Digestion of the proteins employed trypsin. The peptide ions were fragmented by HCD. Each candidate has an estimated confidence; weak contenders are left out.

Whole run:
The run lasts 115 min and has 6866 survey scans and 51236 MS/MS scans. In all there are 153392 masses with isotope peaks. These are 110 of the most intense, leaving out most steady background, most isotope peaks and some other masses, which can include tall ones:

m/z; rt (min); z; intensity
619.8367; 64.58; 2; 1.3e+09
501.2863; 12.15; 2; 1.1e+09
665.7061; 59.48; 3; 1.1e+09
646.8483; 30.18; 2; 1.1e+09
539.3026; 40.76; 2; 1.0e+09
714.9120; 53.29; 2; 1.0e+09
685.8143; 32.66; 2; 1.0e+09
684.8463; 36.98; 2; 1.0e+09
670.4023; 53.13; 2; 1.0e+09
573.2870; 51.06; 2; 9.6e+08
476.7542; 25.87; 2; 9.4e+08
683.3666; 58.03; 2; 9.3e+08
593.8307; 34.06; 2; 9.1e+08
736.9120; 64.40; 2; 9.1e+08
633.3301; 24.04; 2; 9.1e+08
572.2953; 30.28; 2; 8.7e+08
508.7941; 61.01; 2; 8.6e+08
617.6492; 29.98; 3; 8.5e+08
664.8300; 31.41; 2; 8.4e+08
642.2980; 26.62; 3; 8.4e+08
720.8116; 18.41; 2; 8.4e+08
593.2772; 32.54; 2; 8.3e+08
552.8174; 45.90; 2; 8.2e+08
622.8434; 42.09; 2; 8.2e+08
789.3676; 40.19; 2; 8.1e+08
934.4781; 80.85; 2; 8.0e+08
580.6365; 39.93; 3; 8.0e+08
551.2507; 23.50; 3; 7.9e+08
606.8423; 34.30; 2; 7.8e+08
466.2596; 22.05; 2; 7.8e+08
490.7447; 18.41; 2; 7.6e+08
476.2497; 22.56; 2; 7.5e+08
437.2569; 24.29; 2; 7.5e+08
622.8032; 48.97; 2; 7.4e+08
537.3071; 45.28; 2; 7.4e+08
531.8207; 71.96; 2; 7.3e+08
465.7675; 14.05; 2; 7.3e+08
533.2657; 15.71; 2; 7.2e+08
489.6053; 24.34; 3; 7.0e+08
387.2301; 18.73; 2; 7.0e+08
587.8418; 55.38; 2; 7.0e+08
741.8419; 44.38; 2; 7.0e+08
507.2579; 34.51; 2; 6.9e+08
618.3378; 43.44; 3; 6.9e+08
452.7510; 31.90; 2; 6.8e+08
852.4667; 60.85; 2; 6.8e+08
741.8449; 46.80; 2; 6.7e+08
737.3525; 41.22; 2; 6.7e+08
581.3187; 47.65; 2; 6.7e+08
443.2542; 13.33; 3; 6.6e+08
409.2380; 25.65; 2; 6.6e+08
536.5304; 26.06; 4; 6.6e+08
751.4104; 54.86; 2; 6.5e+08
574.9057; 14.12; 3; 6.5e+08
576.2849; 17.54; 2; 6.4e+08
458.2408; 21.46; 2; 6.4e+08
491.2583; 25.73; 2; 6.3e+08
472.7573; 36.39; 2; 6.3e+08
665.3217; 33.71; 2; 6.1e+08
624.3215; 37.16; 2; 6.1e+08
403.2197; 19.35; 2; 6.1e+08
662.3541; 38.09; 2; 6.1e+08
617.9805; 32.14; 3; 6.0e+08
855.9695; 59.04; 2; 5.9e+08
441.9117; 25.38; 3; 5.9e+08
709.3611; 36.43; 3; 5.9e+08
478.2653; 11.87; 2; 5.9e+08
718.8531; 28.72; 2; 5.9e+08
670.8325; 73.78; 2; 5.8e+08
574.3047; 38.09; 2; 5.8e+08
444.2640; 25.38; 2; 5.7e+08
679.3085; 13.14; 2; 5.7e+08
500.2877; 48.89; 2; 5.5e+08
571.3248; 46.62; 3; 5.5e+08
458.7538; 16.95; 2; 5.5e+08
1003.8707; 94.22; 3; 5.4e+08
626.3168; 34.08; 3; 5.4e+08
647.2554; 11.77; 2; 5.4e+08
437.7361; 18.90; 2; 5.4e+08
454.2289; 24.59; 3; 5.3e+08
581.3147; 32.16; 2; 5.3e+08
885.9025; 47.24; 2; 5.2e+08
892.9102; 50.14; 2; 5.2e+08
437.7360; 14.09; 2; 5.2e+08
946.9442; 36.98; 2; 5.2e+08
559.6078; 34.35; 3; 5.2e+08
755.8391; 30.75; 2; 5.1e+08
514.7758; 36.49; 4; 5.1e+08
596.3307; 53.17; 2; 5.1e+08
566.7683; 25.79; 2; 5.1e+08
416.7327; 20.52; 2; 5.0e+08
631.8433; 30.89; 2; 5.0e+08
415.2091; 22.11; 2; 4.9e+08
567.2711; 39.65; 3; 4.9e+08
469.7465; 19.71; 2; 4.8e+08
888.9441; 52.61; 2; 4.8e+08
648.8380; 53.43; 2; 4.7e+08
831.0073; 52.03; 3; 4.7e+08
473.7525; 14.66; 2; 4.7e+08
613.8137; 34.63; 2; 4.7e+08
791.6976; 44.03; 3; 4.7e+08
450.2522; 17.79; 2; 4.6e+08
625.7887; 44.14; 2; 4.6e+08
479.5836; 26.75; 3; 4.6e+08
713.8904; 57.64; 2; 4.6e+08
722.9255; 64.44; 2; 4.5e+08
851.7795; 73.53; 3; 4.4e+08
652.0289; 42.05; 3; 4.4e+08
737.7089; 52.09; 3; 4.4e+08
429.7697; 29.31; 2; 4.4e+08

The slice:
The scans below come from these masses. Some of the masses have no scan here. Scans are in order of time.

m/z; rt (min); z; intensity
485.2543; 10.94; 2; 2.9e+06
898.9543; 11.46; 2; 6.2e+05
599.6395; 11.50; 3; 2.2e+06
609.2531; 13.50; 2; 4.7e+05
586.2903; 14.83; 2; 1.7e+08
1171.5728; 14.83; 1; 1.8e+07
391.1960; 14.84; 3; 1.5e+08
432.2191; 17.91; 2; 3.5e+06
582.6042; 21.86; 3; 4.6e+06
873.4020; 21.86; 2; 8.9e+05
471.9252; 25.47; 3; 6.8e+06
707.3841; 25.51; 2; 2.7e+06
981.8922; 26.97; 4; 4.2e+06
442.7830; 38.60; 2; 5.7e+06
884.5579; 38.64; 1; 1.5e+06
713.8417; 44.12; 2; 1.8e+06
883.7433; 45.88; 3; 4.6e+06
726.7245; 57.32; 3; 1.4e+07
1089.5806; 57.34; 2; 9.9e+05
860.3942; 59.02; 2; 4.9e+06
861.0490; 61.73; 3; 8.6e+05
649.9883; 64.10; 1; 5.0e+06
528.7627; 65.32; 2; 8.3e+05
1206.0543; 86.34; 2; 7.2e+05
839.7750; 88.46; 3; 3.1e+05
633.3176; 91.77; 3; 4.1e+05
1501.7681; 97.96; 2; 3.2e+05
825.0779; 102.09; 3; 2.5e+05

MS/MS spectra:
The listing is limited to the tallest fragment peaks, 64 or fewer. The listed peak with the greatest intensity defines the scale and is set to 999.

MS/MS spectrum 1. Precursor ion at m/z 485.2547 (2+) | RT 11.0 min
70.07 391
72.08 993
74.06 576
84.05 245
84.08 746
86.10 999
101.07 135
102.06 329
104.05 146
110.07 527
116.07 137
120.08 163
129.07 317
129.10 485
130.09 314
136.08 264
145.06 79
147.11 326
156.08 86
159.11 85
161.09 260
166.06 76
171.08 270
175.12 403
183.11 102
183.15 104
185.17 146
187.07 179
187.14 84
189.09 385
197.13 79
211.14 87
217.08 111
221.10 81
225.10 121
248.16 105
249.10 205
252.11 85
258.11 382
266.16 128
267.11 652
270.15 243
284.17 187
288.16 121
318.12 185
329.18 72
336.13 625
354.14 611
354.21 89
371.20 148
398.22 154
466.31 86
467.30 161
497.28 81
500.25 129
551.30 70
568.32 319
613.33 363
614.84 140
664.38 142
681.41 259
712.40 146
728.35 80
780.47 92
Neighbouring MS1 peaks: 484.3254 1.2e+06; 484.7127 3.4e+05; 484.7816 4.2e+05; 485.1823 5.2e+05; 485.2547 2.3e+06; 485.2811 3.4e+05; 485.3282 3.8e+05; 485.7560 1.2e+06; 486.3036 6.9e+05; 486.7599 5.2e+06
Interpreted peaks: 147.11 -> y1, 284.17 -> y2, 371.20 -> y3, 500.25 -> y4, 613.33 -> y5, 712.40 -> y6, 129.07 -> b2, 258.11 -> b3, 129.10 -> y1-18, 130.09 -> y1-17, 266.16 -> y2-18, 101.07 -> a2, 336.13 -> ESH-18 internal, 354.14 -> ESH internal, 72.08 -> imm. V, 84.05 -> imm. E-18, 84.08 -> imm. K-17, 86.10 -> imm. L/I, 102.06 -> imm. E, 110.07 -> imm. H
Candidate sequences:
#1 AGEVIESHK (near certain)

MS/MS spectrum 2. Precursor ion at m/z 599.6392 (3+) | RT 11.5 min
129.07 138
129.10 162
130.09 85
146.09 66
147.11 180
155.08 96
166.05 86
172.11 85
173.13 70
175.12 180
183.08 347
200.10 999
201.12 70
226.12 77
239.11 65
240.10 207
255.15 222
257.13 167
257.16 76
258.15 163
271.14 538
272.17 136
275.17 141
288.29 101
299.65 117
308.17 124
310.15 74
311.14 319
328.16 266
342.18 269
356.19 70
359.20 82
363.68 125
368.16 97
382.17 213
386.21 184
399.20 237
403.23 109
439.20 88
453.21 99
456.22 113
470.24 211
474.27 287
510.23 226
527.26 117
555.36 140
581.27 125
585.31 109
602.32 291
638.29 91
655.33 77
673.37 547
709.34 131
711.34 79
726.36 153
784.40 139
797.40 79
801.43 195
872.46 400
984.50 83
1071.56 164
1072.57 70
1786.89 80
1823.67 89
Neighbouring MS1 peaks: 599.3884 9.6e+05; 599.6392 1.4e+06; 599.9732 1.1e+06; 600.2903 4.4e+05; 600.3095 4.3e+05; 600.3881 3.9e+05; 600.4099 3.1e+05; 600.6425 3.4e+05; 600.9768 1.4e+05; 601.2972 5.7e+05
Interpreted peaks: 147.11 -> y1, 275.17 -> y2, 403.23 -> y3, 474.27 -> y4, 602.32 -> y5, 673.37 -> y6, 801.43 -> y7, 872.46 -> y8, 1071.56 -> y10, 200.10 -> b2, 271.14 -> b3, 342.18 -> b4, 470.24 -> b5, 726.36 -> b7, 797.40 -> b8, 129.10 -> y1-18, 130.09 -> y1-17, 257.16 -> y2-18, 258.15 -> y2-17, 386.21 -> y3-17, 585.31 -> y5-17, 784.40 -> y7-17, 183.08 -> b2-17, 453.21 -> b5-17, 581.27 -> b6-17, 172.11 -> a2, 257.13 -> QQ internal, 328.16 -> AQQ internal, 399.20 -> QAAQ internal, 456.22 -> AQQQ internal
Candidate sequences:
#1 AQAAQQQAQAQAQAQQK (near certain)

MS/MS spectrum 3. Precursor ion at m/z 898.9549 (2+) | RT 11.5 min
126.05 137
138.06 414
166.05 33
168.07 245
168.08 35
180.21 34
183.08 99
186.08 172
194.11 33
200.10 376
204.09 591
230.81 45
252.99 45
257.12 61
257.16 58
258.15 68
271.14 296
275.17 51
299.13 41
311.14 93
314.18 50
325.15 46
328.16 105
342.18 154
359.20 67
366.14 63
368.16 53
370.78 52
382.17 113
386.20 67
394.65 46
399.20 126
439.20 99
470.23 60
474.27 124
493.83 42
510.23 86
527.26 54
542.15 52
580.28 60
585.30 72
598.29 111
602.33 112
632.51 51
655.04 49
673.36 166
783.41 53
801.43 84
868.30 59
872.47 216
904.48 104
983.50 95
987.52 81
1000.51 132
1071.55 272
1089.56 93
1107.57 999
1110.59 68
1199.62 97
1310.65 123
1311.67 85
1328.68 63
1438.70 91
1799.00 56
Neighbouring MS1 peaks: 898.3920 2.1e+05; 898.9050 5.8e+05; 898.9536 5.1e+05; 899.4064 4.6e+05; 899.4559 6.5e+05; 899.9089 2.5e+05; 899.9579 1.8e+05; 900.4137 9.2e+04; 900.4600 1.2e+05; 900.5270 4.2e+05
Same neutral mass as scan 2, at another charge and at about the same time. The peaks in common include scan 2's b5, y2, y4, y5, y6, y7, y8 and y10.
Interpreted peaks: 275.17 -> y2, 474.27 -> y4, 602.33 -> y5, 673.36 -> y6, 801.43 -> y7, 872.47 -> y8, 1000.51 -> y9, 1071.55 -> y10, 1199.62 -> y11, 200.10 -> b2, 271.14 -> b3, 342.18 -> b4, 470.23 -> b5, 598.29 -> b6, 257.16 -> y2-18, 258.15 -> y2-17, 386.20 -> y3-17, 585.30 -> y5-17, 1310.65 -> y12-17, 1438.70 -> y13-17, 183.08 -> b2-17, 325.15 -> b4-17, 580.28 -> b6-18, 314.18 -> a4, 328.16 -> AQQ internal, 399.20 -> QAAQ internal
Candidate sequences:
#1 AQAAQQQAQAQAQAQQK (near certain)

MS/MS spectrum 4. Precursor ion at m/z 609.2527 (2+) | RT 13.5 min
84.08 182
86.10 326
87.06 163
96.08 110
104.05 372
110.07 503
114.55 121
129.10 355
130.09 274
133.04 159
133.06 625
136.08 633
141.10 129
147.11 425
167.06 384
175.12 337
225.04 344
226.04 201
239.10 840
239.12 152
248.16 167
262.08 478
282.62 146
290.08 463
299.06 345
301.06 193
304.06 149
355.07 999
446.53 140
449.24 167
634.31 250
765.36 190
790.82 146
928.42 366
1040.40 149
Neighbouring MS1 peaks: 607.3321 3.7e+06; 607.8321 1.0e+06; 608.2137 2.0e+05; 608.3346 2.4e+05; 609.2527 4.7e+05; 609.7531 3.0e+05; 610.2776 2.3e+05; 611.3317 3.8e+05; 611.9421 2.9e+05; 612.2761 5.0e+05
Interpreted peaks: 147.11 -> y1, 248.16 -> y2, 449.24 -> y5, 634.31 -> y7, 765.36 -> y8, 928.42 -> y9, 290.08 -> b2, 129.10 -> y1-18, 130.09 -> y1-17, 133.04 -> a1, 262.08 -> a2, 84.08 -> imm. K-17, 87.06 -> imm. N, 104.05 -> imm. M, 136.08 -> imm. Y
Candidate sequences:
#1 C(+57.02)EYMNAGGSTK (near certain)

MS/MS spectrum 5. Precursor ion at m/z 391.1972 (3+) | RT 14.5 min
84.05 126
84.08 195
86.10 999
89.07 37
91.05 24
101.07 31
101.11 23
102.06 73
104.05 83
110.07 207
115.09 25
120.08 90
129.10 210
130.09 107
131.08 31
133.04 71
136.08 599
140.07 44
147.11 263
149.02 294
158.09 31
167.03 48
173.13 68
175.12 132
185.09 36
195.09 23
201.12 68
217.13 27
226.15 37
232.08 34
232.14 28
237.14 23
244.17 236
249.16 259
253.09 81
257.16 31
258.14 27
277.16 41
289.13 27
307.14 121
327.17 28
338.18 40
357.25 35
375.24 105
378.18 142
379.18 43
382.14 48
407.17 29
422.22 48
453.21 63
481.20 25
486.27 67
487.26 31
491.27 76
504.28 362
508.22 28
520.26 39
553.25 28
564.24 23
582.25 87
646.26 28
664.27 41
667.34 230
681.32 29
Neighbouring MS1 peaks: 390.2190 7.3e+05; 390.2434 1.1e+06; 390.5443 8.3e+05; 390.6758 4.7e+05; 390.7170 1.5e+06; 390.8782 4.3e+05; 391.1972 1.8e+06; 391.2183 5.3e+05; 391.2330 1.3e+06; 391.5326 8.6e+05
Interpreted peaks: 147.11 -> y1, 307.14 -> y2, 378.18 -> y3, 491.27 -> y4, 201.12 -> b2, 338.18 -> b3, 453.21 -> b4, 582.25 -> b5, 681.32 -> b6, 129.10 -> y1-18, 130.09 -> y1-17, 289.13 -> y2-18, 564.24 -> b5-18, 173.13 -> a2, 382.14 -> HDE internal, 481.20 -> VHDE internal, 84.05 -> imm. E-18, 84.08 -> imm. K-17, 86.10 -> imm. L/I, 101.11 -> imm. K, 102.06 -> imm. E, 110.07 -> imm. H, 133.04 -> imm. C(cam)
Candidate sequences:
#1 TVHDEVLAC(+57.02)K (near certain)

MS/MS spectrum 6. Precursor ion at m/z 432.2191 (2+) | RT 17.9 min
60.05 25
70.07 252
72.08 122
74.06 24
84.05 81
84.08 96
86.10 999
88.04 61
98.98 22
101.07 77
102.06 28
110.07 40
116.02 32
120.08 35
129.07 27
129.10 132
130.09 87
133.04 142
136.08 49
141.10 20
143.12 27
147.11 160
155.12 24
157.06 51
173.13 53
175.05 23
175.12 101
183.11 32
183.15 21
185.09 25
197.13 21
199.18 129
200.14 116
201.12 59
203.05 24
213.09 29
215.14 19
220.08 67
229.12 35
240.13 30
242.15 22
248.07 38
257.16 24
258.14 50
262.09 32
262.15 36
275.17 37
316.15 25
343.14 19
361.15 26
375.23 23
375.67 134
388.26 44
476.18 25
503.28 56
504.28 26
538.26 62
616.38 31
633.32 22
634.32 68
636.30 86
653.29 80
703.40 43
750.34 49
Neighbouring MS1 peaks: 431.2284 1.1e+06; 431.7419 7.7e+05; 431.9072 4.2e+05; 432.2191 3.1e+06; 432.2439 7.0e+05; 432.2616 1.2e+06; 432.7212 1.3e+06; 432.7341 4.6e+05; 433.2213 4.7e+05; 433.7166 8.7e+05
Interpreted peaks: 147.11 -> y1, 275.17 -> y2, 388.26 -> y3, 503.28 -> y4, 703.40 -> y6, 248.07 -> b2, 361.15 -> b3, 476.18 -> b4, 129.10 -> y1-18, 130.09 -> y1-17, 257.16 -> y2-18, 258.14 -> y2-17, 343.14 -> b3-18, 133.04 -> a1, 220.08 -> a2, 173.13 -> SL-28 internal, 183.11 -> SL-18 internal, 201.12 -> SL internal, 229.12 -> LD internal, 242.15 -> LQ internal, 316.15 -> SLD internal, 60.05 -> imm. S, 84.05 -> imm. Q-17, 84.08 -> imm. K-17, 86.10 -> imm. L/I, 88.04 -> imm. D, 101.07 -> imm. Q
Candidate sequences:
#1 C(+57.02)SLDLQK (near certain)

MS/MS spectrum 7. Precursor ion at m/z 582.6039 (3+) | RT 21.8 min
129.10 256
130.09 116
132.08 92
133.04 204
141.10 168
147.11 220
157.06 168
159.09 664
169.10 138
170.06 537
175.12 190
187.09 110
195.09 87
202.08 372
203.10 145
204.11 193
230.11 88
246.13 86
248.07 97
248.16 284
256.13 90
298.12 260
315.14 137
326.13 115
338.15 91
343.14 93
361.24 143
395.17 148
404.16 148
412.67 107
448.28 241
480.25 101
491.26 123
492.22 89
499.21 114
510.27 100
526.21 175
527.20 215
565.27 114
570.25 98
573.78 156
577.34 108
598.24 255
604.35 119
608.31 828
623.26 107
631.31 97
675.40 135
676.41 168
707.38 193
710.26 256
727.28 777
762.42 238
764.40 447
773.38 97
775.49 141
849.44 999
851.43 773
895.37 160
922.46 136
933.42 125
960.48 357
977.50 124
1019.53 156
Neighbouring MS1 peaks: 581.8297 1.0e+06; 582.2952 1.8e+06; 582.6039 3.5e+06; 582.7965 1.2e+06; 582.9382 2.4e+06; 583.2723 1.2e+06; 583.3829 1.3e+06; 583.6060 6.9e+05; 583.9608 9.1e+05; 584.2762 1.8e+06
Interpreted peaks: 147.11 -> y1, 248.16 -> y2, 361.24 -> y3, 448.28 -> y4, 608.31 -> y5, 707.38 -> y6, 764.40 -> y7, 851.43 -> y8, 922.46 -> y9, 1019.53 -> y10, 510.27 -> y10(2+), 202.08 -> b2, 527.20 -> b5, 598.24 -> b6, 727.28 -> b7, 412.67 -> b8(2+), 895.37 -> b9, 129.10 -> y1-18, 130.09 -> y1-17, 710.26 -> b7-17, 404.16 -> b8-17(2+), 499.21 -> a5, 570.25 -> a6, 141.10 -> PA-28 internal, 169.10 -> PA internal, 195.09 -> GH internal, 248.07 -> C(+57.02)S internal, 256.13 -> PAS internal, 326.13 -> MGH internal, 338.15 -> HAE internal, 395.17 -> GHAE internal, 133.04 -> imm. C(cam)
Candidate sequences:
#1 SNMGHAEPASGVC(+57.02)SLTK (near certain)

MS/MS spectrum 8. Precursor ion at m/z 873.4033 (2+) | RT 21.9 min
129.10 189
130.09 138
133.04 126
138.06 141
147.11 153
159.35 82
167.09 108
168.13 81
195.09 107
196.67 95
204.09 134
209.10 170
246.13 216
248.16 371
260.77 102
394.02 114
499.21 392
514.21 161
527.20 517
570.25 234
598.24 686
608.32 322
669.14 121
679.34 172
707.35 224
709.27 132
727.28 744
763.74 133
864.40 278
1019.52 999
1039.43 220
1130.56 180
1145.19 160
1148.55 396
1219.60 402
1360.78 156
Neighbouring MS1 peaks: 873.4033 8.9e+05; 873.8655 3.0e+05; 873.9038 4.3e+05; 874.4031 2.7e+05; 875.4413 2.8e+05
Same neutral mass as scan 7, in a different charge state and at about the same time. The peaks in common include that scan's b5, b6, b7, y1, y2, y5 and y10.
Interpreted peaks: 147.11 -> y1, 248.16 -> y2, 608.32 -> y5, 1019.52 -> y10, 1148.55 -> y11, 1219.60 -> y12, 707.35 -> y14(2+), 527.20 -> b5, 598.24 -> b6, 727.28 -> b7, 1039.43 -> b11, 129.10 -> y1-18, 130.09 -> y1-17, 1130.56 -> y11-18, 709.27 -> b7-18, 499.21 -> a5, 570.25 -> a6, 864.40 -> parent-18(2+), 209.10 -> HA internal, 133.04 -> imm. C(cam)
Candidate sequences:
#1 SNMGHAEPASGVC(+57.02)SLTK (near certain)

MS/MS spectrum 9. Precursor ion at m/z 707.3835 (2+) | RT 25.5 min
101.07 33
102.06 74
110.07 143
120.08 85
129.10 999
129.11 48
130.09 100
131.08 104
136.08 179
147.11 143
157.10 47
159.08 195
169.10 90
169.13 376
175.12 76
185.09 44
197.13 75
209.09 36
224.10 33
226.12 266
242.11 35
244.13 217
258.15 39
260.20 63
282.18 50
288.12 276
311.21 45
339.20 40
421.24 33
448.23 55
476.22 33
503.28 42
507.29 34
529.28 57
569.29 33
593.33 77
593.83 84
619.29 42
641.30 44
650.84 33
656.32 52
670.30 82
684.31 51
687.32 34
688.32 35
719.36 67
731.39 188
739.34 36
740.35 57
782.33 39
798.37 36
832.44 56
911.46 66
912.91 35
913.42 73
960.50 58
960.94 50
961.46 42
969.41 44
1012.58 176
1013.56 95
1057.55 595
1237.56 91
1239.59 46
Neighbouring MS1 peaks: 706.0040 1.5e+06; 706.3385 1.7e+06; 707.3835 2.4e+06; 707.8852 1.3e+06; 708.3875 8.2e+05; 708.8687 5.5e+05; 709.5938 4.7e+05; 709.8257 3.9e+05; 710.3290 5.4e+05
Interpreted peaks: 147.11 -> y1, 260.20 -> y2, 503.28 -> y4, 719.36 -> y6, 832.44 -> y7, 960.50 -> y9, 1057.55 -> y10, 529.28 -> y10(2+), 593.33 -> y11(2+), 650.84 -> y12(2+), 129.10 -> y1-18, 130.09 -> y1-17, 339.20 -> b3-18, 226.12 -> PGA internal, 101.07 -> imm. Q, 102.06 -> imm. E, 593.83 -> y11(2+) iso1
Candidate sequences:
#1 IDKPGALSEDQLK (near certain)

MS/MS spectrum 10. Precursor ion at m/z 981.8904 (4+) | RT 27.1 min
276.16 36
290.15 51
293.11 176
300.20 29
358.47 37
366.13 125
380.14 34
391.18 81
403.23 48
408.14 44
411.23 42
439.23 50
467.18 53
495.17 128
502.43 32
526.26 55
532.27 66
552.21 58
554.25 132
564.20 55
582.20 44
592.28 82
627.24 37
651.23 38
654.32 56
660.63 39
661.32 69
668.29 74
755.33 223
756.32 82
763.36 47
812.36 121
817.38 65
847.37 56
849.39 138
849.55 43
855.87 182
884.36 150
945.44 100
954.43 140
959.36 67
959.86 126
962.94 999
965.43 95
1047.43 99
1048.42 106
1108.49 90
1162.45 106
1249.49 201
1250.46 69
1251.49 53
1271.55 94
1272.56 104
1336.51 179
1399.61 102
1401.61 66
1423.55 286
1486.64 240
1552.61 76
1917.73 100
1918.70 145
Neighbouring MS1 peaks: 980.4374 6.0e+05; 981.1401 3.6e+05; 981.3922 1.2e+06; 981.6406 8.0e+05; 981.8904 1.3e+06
Interpreted peaks: none
Candidate sequences: no peptide assigned

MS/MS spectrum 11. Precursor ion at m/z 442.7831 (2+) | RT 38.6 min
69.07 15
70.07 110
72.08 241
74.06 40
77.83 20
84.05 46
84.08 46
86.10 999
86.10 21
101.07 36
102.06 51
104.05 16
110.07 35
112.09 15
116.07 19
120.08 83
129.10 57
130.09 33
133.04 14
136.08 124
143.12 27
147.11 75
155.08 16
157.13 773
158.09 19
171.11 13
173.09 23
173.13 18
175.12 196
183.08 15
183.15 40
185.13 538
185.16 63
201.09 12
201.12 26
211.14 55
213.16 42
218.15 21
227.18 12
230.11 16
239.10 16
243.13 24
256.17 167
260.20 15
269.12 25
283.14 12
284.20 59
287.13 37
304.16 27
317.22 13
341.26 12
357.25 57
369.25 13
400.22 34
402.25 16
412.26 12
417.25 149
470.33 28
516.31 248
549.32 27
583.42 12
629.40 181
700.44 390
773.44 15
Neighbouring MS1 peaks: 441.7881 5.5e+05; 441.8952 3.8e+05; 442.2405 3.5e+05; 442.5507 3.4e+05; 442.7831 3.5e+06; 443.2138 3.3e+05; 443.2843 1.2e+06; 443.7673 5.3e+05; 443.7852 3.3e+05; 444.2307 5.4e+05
Interpreted peaks: 175.12 -> y1, 304.16 -> y2, 417.25 -> y3, 516.31 -> y4, 629.40 -> y5, 700.44 -> y6, 185.13 -> b2, 256.17 -> b3, 369.25 -> b4, 158.09 -> y1-17, 287.13 -> y2-17, 400.22 -> y3-17, 157.13 -> a2, 341.26 -> a4, 185.16 -> LV-28 internal, 213.16 -> LV internal, 243.13 -> IE internal, 284.20 -> ALV internal, 72.08 -> imm. V, 84.05 -> imm. E-18, 86.10 -> imm. L/I, 102.06 -> imm. E, 112.09 -> imm. R-17
Candidate sequences:
#1 ALALVIER (near certain)

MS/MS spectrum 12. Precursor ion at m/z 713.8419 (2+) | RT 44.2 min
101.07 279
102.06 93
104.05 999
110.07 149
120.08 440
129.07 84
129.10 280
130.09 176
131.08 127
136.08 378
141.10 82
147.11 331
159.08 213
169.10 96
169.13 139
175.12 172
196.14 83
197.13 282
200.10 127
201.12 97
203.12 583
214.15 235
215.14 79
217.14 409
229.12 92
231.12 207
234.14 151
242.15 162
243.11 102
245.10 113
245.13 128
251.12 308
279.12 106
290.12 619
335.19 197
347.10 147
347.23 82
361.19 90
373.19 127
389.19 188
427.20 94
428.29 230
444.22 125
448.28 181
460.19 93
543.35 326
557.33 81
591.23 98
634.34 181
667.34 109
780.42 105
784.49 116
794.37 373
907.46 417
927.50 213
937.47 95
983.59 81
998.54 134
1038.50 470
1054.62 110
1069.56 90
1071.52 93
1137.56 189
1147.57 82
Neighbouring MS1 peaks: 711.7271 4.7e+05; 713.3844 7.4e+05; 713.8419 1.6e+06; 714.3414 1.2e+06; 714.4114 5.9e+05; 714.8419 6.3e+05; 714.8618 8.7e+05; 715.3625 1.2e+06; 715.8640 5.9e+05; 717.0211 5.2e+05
Interpreted peaks: 147.11 -> y1, 234.14 -> y2, 335.19 -> y3, 448.28 -> y4, 634.34 -> y6, 794.37 -> y7, 907.46 -> y8, 1038.50 -> y9, 1137.56 -> y10, 159.08 -> b2, 290.12 -> b3, 389.19 -> b4, 129.10 -> y1-18, 130.09 -> y1-17, 131.08 -> a2, 361.19 -> a4, 347.10 -> C(+57.02)GE internal, 460.19 -> LC(+57.02)GE internal, 102.06 -> imm. E, 104.05 -> imm. M
Candidate sequences:
#1 TGMVMLC(+57.02)GEITSK (near certain)

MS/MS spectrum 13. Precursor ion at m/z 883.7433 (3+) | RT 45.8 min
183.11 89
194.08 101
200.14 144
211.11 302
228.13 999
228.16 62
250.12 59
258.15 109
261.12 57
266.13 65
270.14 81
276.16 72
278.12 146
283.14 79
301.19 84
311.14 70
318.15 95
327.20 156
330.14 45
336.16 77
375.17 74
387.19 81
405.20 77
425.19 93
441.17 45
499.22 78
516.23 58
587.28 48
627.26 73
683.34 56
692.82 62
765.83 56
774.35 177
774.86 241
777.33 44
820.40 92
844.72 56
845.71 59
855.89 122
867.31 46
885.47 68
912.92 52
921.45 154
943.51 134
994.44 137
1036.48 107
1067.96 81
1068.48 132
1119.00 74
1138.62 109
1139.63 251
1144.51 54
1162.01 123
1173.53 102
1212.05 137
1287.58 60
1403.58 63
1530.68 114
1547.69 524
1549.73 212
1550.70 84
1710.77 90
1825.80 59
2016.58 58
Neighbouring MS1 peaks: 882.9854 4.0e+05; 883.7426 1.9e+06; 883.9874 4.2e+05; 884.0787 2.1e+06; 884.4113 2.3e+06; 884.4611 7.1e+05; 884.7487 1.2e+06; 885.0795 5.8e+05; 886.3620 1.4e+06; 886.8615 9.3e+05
Interpreted peaks: 276.16 -> y2, 405.20 -> y3, 820.40 -> y7, 921.45 -> y8, 1036.48 -> y9, 1173.53 -> y10, 587.28 -> y10(2+), 1287.58 -> y11, 1547.69 -> y13, 774.35 -> y13(2+), 1710.77 -> y14, 855.89 -> y14(2+), 912.92 -> y15(2+), 994.44 -> y16(2+), 1067.96 -> y17(2+), 1162.01 -> y19(2+), 228.13 -> b2, 327.20 -> b3, 258.15 -> y2-18, 387.19 -> y3-18, 516.23 -> y4-17, 1530.68 -> y13-17, 765.83 -> y13-17(2+), 211.11 -> b2-17, 200.14 -> a2, 250.12 -> YN-28 internal, 261.12 -> YP internal, 278.12 -> YN internal, 283.14 -> FY-28 internal, 311.14 -> FY internal, 318.15 -> STF-18 internal, 336.16 -> STF internal, 375.17 -> NYP internal, 425.19 -> FYN internal, 441.17 -> YNY internal, 499.22 -> STFY internal, 627.26 -> PYNHD internal, 774.86 -> y13(2+) iso1
Candidate sequences:
#1 VQVSTFYNYPYNHDTSSLQEEK (near certain)

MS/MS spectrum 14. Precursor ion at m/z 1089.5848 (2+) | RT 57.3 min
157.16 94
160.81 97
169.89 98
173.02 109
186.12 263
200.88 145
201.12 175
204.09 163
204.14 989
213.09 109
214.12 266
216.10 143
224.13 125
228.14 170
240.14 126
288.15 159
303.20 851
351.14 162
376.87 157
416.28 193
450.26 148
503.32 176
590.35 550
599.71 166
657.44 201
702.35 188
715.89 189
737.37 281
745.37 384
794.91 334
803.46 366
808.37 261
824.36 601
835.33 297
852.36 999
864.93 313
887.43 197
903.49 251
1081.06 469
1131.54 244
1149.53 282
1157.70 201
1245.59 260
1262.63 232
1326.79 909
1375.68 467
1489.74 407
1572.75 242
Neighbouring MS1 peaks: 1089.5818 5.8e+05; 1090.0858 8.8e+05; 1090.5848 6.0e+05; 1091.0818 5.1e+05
Interpreted peaks: 204.14 -> y2, 303.20 -> y3, 416.28 -> y4, 503.32 -> y5, 590.35 -> y6, 803.46 -> y8, 1326.79 -> y13, 903.49 -> y17(2+), 852.36 -> b8, 1149.53 -> b11, 1262.63 -> b12, 1375.68 -> b13, 1489.74 -> b14, 745.37 -> b14(2+), 794.91 -> b15(2+), 186.12 -> y2-18, 240.14 -> b3-18, 835.33 -> b8-17, 1131.54 -> b11-18, 1245.59 -> b12-17, 824.36 -> a8, 1081.06 -> parent-17(2+), 201.12 -> LS internal, 214.12 -> NV internal, 228.14 -> IN internal, 288.15 -> SSI internal
Candidate sequences:
#1 ASVDNNNHPLSIINVSSIVGK (near certain)

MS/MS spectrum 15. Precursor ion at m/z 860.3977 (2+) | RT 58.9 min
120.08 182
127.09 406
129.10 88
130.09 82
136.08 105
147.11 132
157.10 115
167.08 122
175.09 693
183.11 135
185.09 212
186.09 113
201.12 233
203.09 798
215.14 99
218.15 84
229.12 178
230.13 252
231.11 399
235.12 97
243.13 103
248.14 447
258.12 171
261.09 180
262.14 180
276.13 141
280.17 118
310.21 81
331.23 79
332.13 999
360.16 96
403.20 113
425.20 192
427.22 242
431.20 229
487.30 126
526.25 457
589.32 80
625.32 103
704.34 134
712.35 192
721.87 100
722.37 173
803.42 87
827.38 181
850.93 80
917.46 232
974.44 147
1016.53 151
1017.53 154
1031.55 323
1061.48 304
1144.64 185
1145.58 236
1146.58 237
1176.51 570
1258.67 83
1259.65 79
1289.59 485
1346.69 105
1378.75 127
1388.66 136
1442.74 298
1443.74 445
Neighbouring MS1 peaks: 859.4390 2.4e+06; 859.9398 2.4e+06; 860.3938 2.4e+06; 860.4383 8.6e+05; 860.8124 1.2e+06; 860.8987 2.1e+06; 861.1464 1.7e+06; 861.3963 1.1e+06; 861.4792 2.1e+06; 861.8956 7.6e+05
Interpreted peaks: 147.11 -> y1, 262.14 -> y2, 425.20 -> y3, 526.25 -> y4, 625.32 -> y5, 712.35 -> y6, 827.38 -> y7, 974.44 -> y8, 1061.48 -> y9, 1176.51 -> y10, 1289.59 -> y11, 1388.66 -> y12, 203.09 -> b2, 332.13 -> b3, 431.20 -> b4, 129.10 -> y1-18, 130.09 -> y1-17, 175.09 -> a2, 403.20 -> a4, 183.11 -> VT-18 internal, 201.12 -> VT internal, 229.12 -> EV internal, 261.09 -> ME internal, 360.16 -> MEV internal, 120.08 -> imm. F, 136.08 -> imm. Y
Candidate sequences:
#1 AMEVLDSFDSVTYDK (near certain)
Probable co-eluting peptide: QFPSIEVNVDEELAK (2+), giving 218.15 -> y2, 276.13 -> b2, 331.23 -> y3, 589.32 -> y5, 704.34 -> y6, 1016.53 -> y9, 1442.74 -> y13

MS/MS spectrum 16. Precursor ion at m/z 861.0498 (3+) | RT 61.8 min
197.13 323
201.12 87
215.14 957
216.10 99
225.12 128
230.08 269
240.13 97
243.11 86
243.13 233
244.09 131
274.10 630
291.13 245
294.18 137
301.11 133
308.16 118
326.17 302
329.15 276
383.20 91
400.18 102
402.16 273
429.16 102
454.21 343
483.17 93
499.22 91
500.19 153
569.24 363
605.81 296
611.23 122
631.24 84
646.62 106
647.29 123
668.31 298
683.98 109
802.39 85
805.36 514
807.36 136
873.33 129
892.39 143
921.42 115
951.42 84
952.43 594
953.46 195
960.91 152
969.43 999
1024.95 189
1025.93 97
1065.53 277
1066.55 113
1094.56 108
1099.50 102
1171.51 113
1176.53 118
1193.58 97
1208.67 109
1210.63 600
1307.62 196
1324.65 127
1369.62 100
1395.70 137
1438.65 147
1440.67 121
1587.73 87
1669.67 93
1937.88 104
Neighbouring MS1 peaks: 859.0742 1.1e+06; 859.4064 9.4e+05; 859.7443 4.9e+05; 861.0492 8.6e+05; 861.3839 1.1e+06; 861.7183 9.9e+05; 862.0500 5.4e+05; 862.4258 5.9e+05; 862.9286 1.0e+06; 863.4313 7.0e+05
Interpreted peaks: 294.18 -> y2, 454.21 -> y3, 569.24 -> y4, 668.31 -> y5, 805.36 -> y6, 952.43 -> y7, 1065.53 -> y8, 1193.58 -> y9, 1307.62 -> y10, 1438.65 -> y11, 892.39 -> y14(2+), 969.43 -> y16(2+), 243.13 -> b2, 960.91 -> y16-17(2+), 1024.95 -> y17-17(2+), 225.12 -> b2-18, 326.17 -> b3-18, 383.20 -> b4-18, 215.14 -> a2, 216.10 -> DQ-28 internal, 244.09 -> DQ internal, 274.10 -> TGD internal, 301.11 -> GDQ internal, 402.16 -> TGDQ internal, 429.16 -> PGC(+57.02)N internal, 500.19 -> PGC(+57.02)NA internal
Candidate sequences:
#1 EITGDQPGC(+57.02)NAMNQIFHVDC(+57.02)FK (near certain)

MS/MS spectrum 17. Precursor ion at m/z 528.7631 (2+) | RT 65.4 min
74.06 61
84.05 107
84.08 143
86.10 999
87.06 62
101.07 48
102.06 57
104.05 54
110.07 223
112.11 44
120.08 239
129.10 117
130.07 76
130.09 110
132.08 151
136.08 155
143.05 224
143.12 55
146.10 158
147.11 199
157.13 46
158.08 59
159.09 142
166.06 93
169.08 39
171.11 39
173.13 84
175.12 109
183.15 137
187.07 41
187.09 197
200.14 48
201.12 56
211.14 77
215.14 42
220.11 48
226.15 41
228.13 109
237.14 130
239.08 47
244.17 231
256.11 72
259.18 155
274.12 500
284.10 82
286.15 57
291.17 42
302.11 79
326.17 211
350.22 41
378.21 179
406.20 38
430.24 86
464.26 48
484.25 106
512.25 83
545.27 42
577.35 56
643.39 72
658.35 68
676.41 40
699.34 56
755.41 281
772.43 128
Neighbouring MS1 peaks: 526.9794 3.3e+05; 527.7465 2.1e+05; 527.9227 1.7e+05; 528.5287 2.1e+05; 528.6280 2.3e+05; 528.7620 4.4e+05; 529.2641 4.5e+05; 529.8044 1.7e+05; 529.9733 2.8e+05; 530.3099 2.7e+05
Interpreted peaks: 147.11 -> y1, 244.17 -> y2, 430.24 -> y3, 545.27 -> y4, 658.35 -> y5, 755.41 -> y6, 378.21 -> y6(2+), 302.11 -> b2, 512.25 -> b4, 129.10 -> y1-18, 130.09 -> y1-17, 226.15 -> y2-18, 284.10 -> b2-18, 274.12 -> a2, 484.25 -> a4, 183.15 -> PL-28 internal, 211.14 -> PL internal, 326.17 -> PLD internal, 84.08 -> imm. K-17, 86.10 -> imm. L/I, 159.09 -> imm. W
Candidate sequences:
#1 DWPLDWPK (near certain)

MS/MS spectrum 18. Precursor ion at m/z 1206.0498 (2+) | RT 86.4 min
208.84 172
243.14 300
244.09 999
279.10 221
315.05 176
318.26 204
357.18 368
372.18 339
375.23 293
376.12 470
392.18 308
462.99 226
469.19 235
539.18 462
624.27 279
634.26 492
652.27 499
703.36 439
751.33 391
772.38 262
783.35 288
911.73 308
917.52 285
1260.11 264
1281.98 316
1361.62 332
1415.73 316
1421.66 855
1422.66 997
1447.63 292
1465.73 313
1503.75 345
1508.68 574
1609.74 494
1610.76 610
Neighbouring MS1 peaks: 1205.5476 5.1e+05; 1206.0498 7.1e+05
Interpreted peaks: 375.23 -> y3, 1421.66 -> y12, 1609.74 -> y14, 244.09 -> b2, 357.18 -> b3, 469.19 -> b4-17, 783.35 -> b6-18, 372.18 -> LEE internal, 1422.66 -> y12 iso1, 1610.76 -> y14 iso1
Candidate sequences:
#1 DQLEEWSTPEMNLFEDALDK at M+1 (likely)

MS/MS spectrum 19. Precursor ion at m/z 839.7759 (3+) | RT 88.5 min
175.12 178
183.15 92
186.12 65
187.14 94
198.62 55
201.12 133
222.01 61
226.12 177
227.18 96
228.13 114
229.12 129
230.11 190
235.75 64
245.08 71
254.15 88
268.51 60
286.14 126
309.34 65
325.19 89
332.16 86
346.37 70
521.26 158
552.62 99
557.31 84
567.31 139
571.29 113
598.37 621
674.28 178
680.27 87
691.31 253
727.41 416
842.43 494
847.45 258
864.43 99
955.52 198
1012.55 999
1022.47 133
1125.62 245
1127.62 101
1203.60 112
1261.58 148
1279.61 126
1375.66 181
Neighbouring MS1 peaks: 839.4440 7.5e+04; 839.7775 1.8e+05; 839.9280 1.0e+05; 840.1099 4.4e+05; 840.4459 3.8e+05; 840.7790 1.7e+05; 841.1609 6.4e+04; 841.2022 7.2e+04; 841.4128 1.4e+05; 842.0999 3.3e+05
Interpreted peaks: 175.12 -> y1, 598.37 -> y5, 727.41 -> y6, 842.43 -> y7, 955.52 -> y8, 1012.55 -> y9, 1125.62 -> y10, 691.31 -> b6, 1022.47 -> b9, 1279.61 -> b12, 674.28 -> b6-17, 1261.58 -> b12-18, 1375.66 -> b13-17, 201.12 -> LD-28 internal, 227.18 -> LL internal, 228.13 -> LN internal, 229.12 -> LD internal, 245.08 -> DE internal, 286.14 -> GLD internal, 325.19 -> LNP internal, 332.16 -> PSF internal
Candidate sequences:
#1 YGNELNPSFVGTLLGLDEPLNVR (very likely)

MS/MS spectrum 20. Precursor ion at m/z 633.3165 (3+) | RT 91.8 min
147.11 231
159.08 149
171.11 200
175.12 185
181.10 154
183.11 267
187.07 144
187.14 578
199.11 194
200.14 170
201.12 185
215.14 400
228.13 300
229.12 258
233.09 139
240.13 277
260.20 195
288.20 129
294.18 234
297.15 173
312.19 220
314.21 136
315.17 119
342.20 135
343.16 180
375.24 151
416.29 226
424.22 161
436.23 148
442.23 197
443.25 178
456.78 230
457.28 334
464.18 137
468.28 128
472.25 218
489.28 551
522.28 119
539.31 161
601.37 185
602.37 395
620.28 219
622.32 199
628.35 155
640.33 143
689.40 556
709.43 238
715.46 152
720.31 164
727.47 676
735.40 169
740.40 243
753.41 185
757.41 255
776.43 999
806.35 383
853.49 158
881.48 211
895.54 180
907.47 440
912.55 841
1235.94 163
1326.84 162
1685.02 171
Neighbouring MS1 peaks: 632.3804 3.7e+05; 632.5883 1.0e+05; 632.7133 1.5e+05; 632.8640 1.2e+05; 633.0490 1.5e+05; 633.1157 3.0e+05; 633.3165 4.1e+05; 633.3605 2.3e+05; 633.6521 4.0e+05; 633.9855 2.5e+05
Interpreted peaks: 175.12 -> y1, 288.20 -> y2, 375.24 -> y3, 489.28 -> y4, 602.37 -> y5, 689.40 -> y6, 776.43 -> y7, 907.47 -> y8, 159.08 -> b2, 472.25 -> y4-17, 240.13 -> b3-18, 297.15 -> SLN-18 internal, 315.17 -> SLN internal
Candidate sequences:
#1 ASVADEFGTLMSSLNSLR (near certain)

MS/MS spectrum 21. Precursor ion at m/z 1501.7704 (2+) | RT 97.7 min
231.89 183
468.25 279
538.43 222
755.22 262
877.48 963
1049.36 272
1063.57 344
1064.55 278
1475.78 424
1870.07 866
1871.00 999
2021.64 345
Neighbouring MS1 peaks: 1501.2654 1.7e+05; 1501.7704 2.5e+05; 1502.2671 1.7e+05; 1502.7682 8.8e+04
Interpreted peaks: 468.25 -> y4, 877.48 -> y8, 1063.57 -> y9, 1475.78 -> y13, 1870.07 -> y17
Candidate sequences:
#1 QAIDDDSSQTAPILAGLLEWPQALYASK at M+1 (toss-up)

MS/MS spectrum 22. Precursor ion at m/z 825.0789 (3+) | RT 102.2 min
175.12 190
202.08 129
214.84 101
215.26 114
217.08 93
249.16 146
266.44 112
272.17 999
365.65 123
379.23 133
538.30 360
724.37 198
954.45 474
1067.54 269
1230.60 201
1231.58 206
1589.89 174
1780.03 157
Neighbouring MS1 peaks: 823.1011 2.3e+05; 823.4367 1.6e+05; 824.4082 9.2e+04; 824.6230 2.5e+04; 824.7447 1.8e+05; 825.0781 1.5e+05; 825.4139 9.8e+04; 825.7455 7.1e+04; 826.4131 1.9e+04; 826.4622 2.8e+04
Interpreted peaks: 175.12 -> y1, 538.30 -> y4, 724.37 -> y6, 954.45 -> y8, 1067.54 -> y9, 1230.60 -> y10, 202.08 -> b2
Candidate sequences:
#1 SNANQIVAEMLAYLETADYSIR at M+1 (very likely)

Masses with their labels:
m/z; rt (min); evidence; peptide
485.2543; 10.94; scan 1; AGEVIESHK
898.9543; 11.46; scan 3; AQAAQQQAQAQAQAQQK
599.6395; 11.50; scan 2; AQAAQQQAQAQAQAQQK
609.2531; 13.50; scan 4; C(+57.02)EYMNAGGSTK
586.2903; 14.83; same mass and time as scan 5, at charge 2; TVHDEVLAC(+57.02)K
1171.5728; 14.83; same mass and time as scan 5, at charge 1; TVHDEVLAC(+57.02)K
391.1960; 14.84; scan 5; TVHDEVLAC(+57.02)K
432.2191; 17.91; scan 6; C(+57.02)SLDLQK
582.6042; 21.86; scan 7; SNMGHAEPASGVC(+57.02)SLTK
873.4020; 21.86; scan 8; SNMGHAEPASGVC(+57.02)SLTK
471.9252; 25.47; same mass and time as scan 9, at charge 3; IDKPGALSEDQLK
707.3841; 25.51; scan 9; IDKPGALSEDQLK
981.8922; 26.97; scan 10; unknown
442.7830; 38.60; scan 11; ALALVIER
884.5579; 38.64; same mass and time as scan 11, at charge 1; ALALVIER
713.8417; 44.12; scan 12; TGMVMLC(+57.02)GEITSK
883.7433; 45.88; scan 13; VQVSTFYNYPYNHDTSSLQEEK
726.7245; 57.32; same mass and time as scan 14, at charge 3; ASVDNNNHPLSIINVSSIVGK
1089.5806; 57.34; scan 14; ASVDNNNHPLSIINVSSIVGK
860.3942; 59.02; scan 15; AMEVLDSFDSVTYDK
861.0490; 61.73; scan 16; EITGDQPGC(+57.02)NAMNQIFHVDC(+57.02)FK
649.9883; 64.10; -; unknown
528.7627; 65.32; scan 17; DWPLDWPK
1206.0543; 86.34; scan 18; DQLEEWSTPEMNLFEDALDK at M+1 (uncertain)
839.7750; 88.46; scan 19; YGNELNPSFVGTLLGLDEPLNVR
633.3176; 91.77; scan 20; ASVADEFGTLMSSLNSLR
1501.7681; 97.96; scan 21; QAIDDDSSQTAPILAGLLEWPQALYASK at M+1 (uncertain)
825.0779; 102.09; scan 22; SNANQIVAEMLAYLETADYSIR at M+1